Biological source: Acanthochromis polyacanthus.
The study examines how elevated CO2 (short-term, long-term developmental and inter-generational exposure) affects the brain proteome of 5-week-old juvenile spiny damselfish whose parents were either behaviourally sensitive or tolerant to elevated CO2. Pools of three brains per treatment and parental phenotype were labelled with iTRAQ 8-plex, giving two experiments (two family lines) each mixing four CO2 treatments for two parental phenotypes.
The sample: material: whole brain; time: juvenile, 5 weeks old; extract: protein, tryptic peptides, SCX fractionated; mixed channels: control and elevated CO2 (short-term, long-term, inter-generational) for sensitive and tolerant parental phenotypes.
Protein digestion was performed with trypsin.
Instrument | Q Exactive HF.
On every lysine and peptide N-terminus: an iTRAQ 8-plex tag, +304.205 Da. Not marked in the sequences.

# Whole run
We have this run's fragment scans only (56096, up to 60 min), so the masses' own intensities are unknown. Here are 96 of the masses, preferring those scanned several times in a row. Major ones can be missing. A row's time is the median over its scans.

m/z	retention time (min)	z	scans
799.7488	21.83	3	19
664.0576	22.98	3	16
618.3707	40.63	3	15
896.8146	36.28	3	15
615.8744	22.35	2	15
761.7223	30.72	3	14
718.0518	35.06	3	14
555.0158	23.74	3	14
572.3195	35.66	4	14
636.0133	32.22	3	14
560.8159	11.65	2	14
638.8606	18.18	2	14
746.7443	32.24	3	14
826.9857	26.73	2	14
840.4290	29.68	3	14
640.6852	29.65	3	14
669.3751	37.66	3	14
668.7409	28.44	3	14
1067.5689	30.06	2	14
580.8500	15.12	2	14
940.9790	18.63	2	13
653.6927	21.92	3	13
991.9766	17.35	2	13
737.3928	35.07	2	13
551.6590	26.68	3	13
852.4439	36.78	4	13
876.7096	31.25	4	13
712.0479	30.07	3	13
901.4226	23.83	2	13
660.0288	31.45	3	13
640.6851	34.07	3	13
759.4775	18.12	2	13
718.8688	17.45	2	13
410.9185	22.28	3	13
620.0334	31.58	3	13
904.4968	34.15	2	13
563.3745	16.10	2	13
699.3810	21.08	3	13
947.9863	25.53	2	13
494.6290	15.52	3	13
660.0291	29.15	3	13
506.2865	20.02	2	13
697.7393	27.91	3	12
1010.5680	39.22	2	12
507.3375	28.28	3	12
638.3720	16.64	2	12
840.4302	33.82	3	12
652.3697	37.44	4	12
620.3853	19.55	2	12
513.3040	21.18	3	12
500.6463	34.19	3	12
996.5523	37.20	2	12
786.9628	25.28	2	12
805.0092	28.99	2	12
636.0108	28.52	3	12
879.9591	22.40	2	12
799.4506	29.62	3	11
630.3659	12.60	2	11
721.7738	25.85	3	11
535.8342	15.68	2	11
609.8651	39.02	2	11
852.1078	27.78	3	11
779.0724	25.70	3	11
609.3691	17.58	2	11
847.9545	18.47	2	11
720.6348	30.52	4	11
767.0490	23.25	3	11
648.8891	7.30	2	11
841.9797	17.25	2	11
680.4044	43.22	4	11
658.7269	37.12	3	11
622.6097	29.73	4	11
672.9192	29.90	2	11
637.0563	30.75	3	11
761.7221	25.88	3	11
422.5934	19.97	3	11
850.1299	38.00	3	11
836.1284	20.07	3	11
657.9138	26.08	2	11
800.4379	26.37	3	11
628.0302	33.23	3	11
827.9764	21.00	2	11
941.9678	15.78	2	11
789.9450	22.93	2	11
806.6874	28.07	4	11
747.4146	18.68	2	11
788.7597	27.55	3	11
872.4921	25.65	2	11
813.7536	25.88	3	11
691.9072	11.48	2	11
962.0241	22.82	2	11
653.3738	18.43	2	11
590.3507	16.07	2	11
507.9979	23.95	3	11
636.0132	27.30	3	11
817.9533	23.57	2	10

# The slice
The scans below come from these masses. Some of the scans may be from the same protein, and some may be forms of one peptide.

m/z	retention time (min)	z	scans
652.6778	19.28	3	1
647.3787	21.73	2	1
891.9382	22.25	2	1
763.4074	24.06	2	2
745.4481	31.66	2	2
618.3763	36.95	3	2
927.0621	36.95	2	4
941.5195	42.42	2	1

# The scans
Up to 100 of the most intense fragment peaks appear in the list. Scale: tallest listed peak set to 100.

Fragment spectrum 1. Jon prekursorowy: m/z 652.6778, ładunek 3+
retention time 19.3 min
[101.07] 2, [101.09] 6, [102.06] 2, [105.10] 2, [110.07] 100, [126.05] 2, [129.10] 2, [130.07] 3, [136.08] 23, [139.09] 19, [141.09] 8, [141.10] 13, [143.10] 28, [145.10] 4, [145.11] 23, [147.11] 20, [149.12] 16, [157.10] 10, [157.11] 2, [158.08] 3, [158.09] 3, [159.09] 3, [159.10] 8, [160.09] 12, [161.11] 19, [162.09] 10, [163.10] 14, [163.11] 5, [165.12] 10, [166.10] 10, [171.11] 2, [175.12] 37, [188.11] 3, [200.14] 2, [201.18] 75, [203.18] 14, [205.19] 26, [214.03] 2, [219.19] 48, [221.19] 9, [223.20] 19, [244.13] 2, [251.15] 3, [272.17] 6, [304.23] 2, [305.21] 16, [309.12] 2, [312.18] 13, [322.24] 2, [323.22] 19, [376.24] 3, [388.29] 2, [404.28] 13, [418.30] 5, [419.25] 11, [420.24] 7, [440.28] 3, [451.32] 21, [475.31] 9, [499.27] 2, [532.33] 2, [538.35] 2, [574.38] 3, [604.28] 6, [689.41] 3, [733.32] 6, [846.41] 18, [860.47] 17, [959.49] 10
Candidate sequences:
- VAVDGNHLLEYEHR (prob. 0.99)
Ions assigned:
110.07,imm(H)
175.12,y1
136.08,imm(Y)
846.41,y6
860.47,b6
305.21,cleaved tag
312.18,y2
404.28,b1
959.49,y7
475.31,b2
604.28,y4
733.32,y5
689.41,b4
574.38,b3
158.09,y1-NH3
102.06,imm(E)
499.27,b7++
157.11,y1-H2O

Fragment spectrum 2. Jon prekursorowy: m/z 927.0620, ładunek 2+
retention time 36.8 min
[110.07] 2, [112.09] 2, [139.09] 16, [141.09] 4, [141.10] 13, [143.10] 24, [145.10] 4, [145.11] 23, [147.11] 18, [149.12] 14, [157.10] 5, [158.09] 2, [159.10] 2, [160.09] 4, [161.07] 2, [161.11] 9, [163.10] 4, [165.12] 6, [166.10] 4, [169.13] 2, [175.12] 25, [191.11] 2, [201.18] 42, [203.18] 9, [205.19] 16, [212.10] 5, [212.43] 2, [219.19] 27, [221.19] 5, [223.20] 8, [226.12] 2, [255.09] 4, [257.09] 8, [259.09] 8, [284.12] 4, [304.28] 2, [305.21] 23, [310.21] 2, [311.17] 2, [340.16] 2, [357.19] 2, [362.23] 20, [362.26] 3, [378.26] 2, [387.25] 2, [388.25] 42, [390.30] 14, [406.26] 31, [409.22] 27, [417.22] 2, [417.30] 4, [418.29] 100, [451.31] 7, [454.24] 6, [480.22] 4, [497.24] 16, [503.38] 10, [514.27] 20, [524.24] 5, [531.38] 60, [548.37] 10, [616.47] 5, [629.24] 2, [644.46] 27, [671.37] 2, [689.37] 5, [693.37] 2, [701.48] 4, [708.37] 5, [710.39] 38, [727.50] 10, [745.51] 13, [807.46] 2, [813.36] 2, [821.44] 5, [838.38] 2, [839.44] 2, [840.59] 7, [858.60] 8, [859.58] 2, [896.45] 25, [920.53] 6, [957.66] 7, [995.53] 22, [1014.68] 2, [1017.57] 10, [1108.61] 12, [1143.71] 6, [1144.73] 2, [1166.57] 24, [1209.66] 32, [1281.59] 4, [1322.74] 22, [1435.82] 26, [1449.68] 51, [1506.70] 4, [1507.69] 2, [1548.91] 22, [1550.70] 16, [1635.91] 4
Candidate sequences:
- LLITIVGEPVPGANR (prob. 0.99)
Ions assigned:
418.29,b1
531.38,b2
710.39,y7
1209.66,y12
644.46,b3
1435.82,y14
175.12,y1
896.45,y9
305.21,cleaved tag
1322.74,y13
995.53,y10
514.27,y5
497.24,y5-NH3
390.30,a1
745.51,b4
1108.61,y11
503.38,a2
727.50,b4-H2O
858.60,b5
840.59,b5-H2O
957.66,b6
1143.71,b8
616.47,a3
157.10,int. VG
284.12,int. GEP
158.09,y1-NH3
112.09,imm(R-NH3)
1014.68,b7
226.12,int. PGA
340.16,int. PGAN
839.44,y8
417.22,y4
693.37,y7-NH3

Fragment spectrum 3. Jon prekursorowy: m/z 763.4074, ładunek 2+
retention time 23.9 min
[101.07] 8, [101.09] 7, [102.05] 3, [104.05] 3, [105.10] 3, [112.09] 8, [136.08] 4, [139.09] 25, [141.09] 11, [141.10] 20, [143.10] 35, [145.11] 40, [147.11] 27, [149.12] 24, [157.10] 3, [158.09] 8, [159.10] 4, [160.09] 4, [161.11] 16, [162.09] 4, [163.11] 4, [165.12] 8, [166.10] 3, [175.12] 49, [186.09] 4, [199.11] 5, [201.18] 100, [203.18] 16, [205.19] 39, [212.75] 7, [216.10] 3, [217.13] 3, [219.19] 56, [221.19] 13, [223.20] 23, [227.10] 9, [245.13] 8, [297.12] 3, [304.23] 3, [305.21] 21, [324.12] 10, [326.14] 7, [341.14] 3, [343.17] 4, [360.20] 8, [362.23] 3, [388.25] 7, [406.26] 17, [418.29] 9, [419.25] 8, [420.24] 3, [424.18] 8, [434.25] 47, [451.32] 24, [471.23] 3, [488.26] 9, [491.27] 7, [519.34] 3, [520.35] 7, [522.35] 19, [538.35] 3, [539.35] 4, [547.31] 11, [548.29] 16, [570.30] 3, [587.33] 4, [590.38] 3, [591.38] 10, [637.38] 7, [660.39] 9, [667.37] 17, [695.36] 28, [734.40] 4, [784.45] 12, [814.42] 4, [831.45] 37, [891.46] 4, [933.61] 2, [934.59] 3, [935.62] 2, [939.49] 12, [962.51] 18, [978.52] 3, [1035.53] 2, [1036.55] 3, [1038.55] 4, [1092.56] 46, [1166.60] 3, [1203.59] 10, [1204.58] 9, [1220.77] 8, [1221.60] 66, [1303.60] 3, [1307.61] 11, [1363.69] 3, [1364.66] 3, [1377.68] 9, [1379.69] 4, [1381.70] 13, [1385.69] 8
Candidate sequences:
- EGGFPFVQGQR (prob. 0.99)
Ions assigned:
175.12,y1
434.25,b1
1092.56,y10
831.45,y7
695.36,b4
667.37,a4
406.26,a1
548.29,b3
939.49,b6
488.26,y4
101.07,imm(Q)
360.20,y3
158.09,y1-NH3
112.09,imm(R-NH3)
491.27,b2
814.42,y7-NH3
587.33,y5
734.40,y6
1038.55,b7
343.17,y3-NH3
471.23,y4-NH3
978.52,y8
570.30,y5-NH3
1166.60,b8
102.05,imm(E)
1035.53,y9

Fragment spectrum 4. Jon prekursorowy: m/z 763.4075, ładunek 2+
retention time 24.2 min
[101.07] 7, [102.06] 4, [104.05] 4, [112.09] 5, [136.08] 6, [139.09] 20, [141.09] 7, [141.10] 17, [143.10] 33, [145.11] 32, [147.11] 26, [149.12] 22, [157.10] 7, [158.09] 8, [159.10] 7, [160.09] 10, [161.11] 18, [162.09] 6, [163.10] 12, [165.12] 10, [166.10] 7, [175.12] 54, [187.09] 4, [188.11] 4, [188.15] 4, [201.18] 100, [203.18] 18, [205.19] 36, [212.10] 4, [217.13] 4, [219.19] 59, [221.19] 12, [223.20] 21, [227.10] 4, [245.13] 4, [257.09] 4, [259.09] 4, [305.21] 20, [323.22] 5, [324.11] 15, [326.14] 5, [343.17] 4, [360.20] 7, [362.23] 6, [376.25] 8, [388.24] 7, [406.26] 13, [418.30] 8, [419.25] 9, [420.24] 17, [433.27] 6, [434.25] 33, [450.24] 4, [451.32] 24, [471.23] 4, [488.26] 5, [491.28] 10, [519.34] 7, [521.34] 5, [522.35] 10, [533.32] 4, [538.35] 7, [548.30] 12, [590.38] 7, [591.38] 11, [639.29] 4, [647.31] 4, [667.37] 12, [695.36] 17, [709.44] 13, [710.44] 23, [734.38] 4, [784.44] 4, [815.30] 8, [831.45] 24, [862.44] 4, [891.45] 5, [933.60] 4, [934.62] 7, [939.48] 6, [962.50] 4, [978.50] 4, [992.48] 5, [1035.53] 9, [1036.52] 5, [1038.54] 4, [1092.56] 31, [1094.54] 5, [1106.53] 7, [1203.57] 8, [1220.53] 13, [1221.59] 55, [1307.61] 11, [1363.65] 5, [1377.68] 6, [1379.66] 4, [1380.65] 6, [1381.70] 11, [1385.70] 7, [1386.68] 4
Same precursor as scan 3 and at about the same time. Shared peaks include scan 3's y1, y3, y4, y6, y7, y8, y9 and y10.
Candidate sequences:
- EGGFPFVQGQR (prob. 0.99)
Ions assigned:
175.12,y1
434.25,b1
1092.56,y10
831.45,y7
305.21,cleaved tag
695.36,b4
406.26,a1
667.37,a4
548.30,b3
491.28,b2
1035.53,y9
158.09,y1-NH3
101.07,imm(Q)
360.20,y3
939.48,b6
488.26,y4
112.09,imm(R-NH3)
343.17,y3-NH3
471.23,y4-NH3
102.06,imm(E)
1038.54,b7
734.38,y6
978.50,y8

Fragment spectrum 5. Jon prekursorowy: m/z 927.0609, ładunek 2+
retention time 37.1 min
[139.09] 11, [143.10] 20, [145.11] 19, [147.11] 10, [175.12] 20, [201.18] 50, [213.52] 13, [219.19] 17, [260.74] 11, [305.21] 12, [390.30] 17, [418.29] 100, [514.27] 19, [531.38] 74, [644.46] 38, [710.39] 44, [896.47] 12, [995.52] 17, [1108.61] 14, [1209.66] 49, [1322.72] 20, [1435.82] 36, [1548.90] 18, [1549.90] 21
The same precursor as scan 2 and at about the same time. The peaks in common include that scan's b3, y1, y5, y7, y10, y11, y12 and y14.
Candidate sequences:
- LLITIVGEPVPGANR (prob. 0.99)
Ions assigned:
418.29,b1
531.38,b2
1209.66,y12
710.39,y7
644.46,b3
1435.82,y14
175.12,y1
514.27,y5
995.52,y10
390.30,a1
1108.61,y11
305.21,cleaved tag

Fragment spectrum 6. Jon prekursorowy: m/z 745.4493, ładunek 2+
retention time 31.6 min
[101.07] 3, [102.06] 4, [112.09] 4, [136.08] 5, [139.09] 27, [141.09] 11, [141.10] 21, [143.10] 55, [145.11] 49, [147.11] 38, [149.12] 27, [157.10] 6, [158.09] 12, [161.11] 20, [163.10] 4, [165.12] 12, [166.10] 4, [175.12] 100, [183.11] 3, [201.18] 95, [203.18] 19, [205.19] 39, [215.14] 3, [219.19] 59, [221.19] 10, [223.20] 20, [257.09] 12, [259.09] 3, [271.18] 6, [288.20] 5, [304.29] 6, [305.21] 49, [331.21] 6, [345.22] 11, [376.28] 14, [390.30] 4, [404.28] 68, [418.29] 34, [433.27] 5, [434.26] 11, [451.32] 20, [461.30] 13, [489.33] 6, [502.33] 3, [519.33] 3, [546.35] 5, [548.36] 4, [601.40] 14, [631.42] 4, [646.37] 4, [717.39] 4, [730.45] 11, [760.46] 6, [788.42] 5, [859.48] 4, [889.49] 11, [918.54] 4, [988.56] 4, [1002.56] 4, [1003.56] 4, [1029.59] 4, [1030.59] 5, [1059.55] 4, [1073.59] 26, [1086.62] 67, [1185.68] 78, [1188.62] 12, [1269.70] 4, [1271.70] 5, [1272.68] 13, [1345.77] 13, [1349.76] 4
Candidate sequences:
- VGGLEEVTLLR (prob. 0.99)
Ions assigned:
175.12,y1
404.28,b1
1086.62,y10
376.28,a1
601.40,y5
461.30,b2
158.09,y1-NH3
889.49,b6
730.45,y6
760.46,b5
271.18,y2-NH3
1030.59,y9 isotope
288.20,y2
1029.59,y9
102.06,imm(E)
631.42,b4
112.09,imm(R-NH3)
859.48,y7
988.56,b7
502.33,y4
Likely co-fragmented peptide: IATLASGLEVGR, charge 2, m/z 745.94; its peaks: y3 331.21, b2 489.33, y7 717.39, y10 1002.56, y11 1073.59

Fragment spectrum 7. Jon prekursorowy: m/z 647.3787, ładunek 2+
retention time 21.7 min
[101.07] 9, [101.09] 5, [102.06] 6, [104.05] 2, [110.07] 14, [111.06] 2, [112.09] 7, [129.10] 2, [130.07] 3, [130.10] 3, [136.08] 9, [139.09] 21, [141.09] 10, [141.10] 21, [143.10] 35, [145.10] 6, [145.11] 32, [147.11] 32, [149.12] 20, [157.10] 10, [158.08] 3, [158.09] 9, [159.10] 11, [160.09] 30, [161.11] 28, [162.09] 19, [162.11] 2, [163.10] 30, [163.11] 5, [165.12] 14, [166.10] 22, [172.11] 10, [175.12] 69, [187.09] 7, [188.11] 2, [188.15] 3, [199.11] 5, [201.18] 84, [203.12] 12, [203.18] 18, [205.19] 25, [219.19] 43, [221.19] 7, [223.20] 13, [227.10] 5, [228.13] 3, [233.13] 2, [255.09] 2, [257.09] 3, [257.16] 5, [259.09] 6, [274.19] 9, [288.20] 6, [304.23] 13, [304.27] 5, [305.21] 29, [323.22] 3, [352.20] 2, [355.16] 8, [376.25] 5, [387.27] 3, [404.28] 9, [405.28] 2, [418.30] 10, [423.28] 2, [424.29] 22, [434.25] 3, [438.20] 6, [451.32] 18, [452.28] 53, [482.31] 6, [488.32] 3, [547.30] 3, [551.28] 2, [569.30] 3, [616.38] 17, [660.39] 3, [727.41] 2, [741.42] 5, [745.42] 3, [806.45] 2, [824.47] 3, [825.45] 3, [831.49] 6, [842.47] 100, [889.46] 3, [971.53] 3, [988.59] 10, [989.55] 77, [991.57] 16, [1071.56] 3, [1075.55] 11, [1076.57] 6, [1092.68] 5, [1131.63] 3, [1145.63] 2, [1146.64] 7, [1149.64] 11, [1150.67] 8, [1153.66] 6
Candidate sequences:
- FPEQTIVR (prob. 0.99)
Ions assigned:
842.47,y7
175.12,y1
452.28,b1
305.21,cleaved tag
424.29,a1
616.38,y5
274.19,y2
101.07,imm(Q)
158.09,y1-NH3
355.16,int. PEQ
112.09,imm(R-NH3)
102.06,imm(E)
257.16,y2-NH3
825.45,y7-NH3
569.30,int. PEQTI
824.47,y7-H2O
745.42,y6
889.46,b5-H2O
387.27,y3
488.32,y4
727.41,y6-H2O

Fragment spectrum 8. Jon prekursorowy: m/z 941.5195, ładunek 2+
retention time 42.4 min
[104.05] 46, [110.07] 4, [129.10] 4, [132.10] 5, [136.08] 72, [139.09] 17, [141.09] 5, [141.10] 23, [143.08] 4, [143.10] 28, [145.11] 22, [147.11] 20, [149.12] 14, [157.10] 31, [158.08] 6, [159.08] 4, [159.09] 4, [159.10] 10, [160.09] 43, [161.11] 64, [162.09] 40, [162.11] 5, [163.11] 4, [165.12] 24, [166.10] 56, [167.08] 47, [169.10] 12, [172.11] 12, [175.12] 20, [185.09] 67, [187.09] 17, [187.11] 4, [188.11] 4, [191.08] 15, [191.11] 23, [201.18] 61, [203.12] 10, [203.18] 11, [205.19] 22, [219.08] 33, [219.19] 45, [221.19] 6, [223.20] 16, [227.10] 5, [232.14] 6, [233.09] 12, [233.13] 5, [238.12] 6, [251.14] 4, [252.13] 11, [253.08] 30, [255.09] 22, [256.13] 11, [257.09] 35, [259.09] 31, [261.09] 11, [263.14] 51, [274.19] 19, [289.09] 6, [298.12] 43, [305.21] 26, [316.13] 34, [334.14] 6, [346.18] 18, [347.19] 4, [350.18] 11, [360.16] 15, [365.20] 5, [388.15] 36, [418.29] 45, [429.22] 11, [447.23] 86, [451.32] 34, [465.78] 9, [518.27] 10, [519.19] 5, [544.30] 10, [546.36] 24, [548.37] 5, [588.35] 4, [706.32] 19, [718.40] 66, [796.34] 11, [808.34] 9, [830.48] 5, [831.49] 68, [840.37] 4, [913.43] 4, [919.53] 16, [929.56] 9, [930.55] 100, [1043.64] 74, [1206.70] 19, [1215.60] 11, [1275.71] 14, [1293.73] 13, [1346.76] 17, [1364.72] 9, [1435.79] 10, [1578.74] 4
Candidate sequences:
- IQGDIVLYSAAPSMI (prob. 0.99)
Ions assigned:
930.55,b6
447.23,y4
1043.64,b7
136.08,imm(Y)
831.49,b5
718.40,b4
263.14,y2
104.05,imm(M)
418.29,b1
298.12,int. PSM-H2O
316.13,int. PSM
305.21,cleaved tag
546.36,b2
1206.70,b8
1346.76,b10-H2O
1275.71,b9-H2O
1293.73,b9
256.13,int. APS
429.22,y4-H2O
350.18,y3
518.27,y5
1435.79,b11
238.12,int. APS-H2O
132.10,y1

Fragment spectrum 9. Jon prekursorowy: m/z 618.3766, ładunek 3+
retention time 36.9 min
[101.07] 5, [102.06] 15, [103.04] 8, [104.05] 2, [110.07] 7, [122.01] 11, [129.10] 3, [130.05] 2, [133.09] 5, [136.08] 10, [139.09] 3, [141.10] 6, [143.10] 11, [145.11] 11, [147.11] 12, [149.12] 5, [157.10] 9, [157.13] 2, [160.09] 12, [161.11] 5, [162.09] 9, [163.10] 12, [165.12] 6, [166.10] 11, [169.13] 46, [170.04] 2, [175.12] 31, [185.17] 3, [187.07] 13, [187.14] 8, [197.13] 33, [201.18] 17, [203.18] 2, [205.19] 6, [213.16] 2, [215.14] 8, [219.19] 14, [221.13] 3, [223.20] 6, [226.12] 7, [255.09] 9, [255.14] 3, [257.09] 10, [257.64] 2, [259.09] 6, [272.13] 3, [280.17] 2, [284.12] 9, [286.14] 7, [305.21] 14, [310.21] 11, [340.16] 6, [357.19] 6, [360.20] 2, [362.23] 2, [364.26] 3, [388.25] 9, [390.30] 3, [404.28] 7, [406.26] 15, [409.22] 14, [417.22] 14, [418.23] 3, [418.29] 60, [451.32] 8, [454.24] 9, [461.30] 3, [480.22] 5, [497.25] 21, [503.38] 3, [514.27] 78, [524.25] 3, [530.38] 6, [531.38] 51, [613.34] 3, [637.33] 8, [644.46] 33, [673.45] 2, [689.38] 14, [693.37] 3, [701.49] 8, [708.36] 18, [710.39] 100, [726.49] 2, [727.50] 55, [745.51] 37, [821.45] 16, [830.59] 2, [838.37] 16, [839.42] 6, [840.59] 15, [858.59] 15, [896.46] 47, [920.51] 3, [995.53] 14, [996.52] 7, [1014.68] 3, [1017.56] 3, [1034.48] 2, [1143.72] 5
The same neutral mass as scan 5, at another charge and at about the same time. The peaks in common include that scan's b1, b2, b3, y1, y5, y7 and y10.
Candidate sequences:
- LLITIVGEPVPGANR (prob. 0.99)
Ions assigned:
710.39,y7
514.27,y5
418.29,b1
727.50,b4-H2O
531.38,b2
896.46,y9
169.13,int. PV-CO
745.51,b4
197.13,int. PV
644.46,b3
175.12,y1
497.25,y5-NH3
858.59,b5
102.06,imm(E)
840.59,b5-H2O
417.22,y4
305.21,cleaved tag
995.53,y10
187.07,int. GE
284.12,int. GEP
157.10,int. VG
187.14,int. IT-CO
215.14,int. IT
286.14,int. VGE
226.12,int. PGA
340.16,int. PGAN
839.42,y8
1143.72,b8
272.13,y2-NH3
503.38,a2
129.10,int. VG-CO
693.37,y7-NH3
390.30,a1
613.34,y6
1014.68,b7
185.17,int. IV-CO
257.64,y5++
360.20,y3
213.16,int. IV

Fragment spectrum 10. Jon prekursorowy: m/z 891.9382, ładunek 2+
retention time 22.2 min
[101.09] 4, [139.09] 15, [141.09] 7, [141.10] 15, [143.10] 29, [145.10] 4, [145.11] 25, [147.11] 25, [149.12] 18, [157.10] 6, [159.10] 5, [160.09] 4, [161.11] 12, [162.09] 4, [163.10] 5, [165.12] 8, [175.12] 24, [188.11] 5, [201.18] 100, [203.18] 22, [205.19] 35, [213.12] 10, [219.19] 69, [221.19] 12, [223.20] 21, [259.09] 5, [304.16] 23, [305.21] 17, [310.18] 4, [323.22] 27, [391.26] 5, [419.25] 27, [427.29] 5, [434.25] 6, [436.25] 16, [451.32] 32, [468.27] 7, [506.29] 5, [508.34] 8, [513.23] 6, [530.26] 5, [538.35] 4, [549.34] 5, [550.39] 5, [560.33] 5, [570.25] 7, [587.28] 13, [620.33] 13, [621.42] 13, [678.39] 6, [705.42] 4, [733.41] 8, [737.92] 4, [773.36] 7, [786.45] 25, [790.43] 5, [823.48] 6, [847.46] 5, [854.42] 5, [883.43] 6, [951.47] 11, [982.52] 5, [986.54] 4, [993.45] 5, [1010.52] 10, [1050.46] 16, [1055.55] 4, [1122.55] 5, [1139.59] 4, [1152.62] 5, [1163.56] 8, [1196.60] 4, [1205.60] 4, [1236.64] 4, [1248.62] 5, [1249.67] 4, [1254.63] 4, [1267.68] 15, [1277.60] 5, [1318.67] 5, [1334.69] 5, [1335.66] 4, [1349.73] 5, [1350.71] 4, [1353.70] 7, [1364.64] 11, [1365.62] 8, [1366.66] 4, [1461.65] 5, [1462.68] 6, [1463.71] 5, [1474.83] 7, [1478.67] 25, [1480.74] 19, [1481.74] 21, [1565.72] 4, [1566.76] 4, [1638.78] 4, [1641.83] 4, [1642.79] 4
Candidate sequences:
- NSNLGGYWGPEER (prob. 0.99)
Ions assigned:
419.25,b1
175.12,y1
304.16,y2
305.21,cleaved tag
1050.46,y9
620.33,b3
587.28,y5
1364.64,y12
1010.52,b7
1163.56,y10
733.41,b4
570.25,y5-NH3
773.36,y6
883.43,prec-NH3++
1462.68,b11-NH3
513.23,y4-NH3
506.29,b2
993.45,y8
847.46,b6
982.52,a7
530.26,y4
1277.60,y11
790.43,b5
391.26,a1
705.42,a4
1196.60,b8

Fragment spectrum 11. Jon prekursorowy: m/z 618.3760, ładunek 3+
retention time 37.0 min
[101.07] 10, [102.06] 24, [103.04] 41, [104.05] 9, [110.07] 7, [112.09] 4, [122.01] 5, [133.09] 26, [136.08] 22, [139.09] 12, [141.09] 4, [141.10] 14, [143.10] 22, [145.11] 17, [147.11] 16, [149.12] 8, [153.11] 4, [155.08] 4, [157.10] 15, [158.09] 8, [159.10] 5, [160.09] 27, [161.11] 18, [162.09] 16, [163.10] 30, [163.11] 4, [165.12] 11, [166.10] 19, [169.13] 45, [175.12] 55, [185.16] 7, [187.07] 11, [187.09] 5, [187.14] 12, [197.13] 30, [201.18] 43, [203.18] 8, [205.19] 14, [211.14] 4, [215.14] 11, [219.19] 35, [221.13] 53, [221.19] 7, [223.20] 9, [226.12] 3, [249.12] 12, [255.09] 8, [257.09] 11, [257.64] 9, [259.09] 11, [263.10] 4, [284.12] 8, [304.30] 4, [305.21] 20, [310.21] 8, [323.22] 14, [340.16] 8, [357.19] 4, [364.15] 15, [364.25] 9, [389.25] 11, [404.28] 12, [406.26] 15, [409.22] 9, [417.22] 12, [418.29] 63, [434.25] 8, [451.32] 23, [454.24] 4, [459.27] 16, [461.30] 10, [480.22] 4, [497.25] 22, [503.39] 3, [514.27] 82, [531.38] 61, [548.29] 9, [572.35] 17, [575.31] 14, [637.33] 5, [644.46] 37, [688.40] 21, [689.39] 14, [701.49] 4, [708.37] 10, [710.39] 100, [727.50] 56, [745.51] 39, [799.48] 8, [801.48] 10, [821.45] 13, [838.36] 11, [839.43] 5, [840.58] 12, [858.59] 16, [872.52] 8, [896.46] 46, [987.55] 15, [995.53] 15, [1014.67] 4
Same neutral mass as scan 5, in a different charge state and at about the same time. The peaks in common include that scan's b1, b2, b3, y1, y5, y7 and y10.
Candidate sequences:
- LLITIVGEPVPGANR (prob. 0.99)
Ions assigned:
710.39,y7
514.27,y5
418.29,b1
531.38,b2
727.50,b4-H2O
175.12,y1
896.46,y9
745.51,b4
644.46,b3
102.06,imm(E)
497.25,y5-NH3
305.21,cleaved tag
858.59,b5
995.53,y10
249.12,y5-NH3++
840.58,b5-H2O
417.22,y4
257.64,y5++
284.12,int. GEP
158.09,y1-NH3
340.16,int. PGAN
839.43,y8
112.09,imm(R-NH3)
1014.67,b7
503.39,a2
226.12,int. PGA

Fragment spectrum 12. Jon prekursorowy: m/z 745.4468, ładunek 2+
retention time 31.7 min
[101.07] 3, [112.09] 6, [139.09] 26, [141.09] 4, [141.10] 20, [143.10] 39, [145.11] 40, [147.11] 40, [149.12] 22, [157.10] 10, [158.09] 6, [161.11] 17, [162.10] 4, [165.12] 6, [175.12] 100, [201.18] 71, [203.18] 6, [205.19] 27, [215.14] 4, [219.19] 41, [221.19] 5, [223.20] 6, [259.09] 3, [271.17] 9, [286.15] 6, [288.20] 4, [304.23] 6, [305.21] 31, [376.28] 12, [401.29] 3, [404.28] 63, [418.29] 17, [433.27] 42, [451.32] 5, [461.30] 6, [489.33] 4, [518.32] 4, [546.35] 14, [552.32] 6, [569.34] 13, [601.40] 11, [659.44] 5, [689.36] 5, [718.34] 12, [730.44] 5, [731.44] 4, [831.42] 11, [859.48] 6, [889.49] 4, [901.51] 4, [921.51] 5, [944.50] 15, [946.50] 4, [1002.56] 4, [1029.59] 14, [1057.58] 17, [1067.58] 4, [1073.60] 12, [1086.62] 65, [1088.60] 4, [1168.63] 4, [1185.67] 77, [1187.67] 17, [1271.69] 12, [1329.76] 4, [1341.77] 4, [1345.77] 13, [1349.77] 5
Same precursor as scan 6 and at about the same time. Recurring here: scan 6's b6, y1, y2, y5, y6, y7, y9 and y10.
Candidate sequences:
- VGGLEEVTLLR (prob. 0.99)
Ions assigned:
175.12,y1
1086.62,y10
404.28,b1
305.21,cleaved tag
1029.59,y9
376.28,a1
601.40,y5
271.17,y2-NH3
461.30,b2
112.09,imm(R-NH3)
158.09,y1-NH3
859.48,y7
730.44,y6
288.20,y2
889.49,b6
518.32,b3
401.29,y3

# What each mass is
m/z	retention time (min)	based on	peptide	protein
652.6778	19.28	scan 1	VAVDGNHLLEYEHR	Galectin (A0A3Q1FEW7)
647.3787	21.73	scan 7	FPEQTIVR	Galectin (A0A3Q1FEW7)
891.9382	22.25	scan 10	NSNLGGYWGPEER	Galectin (A0A3Q1FEW7)
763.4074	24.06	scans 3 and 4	EGGFPFVQGQR	Galectin (A0A3Q1FEW7)
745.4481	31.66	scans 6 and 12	VGGLEEVTLLR	Galectin (A0A3Q1FEW7)
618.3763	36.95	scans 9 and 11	LLITIVGEPVPGANR	Galectin (A0A3Q1FEW7)
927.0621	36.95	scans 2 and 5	LLITIVGEPVPGANR	Galectin (A0A3Q1FEW7)
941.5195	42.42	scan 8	IQGDIVLYSAAPSMI	Galectin (A0A3Q1FEW7)

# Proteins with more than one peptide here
- Scans 1, 2, 3, 4, 5, 6, 7, 8, 9, 10, 11 and 12: 7 peptides of Galectin (A0A3Q1FEW7). These scans cover residues 260-274, 293-324 and 338-377 of its 377 residues.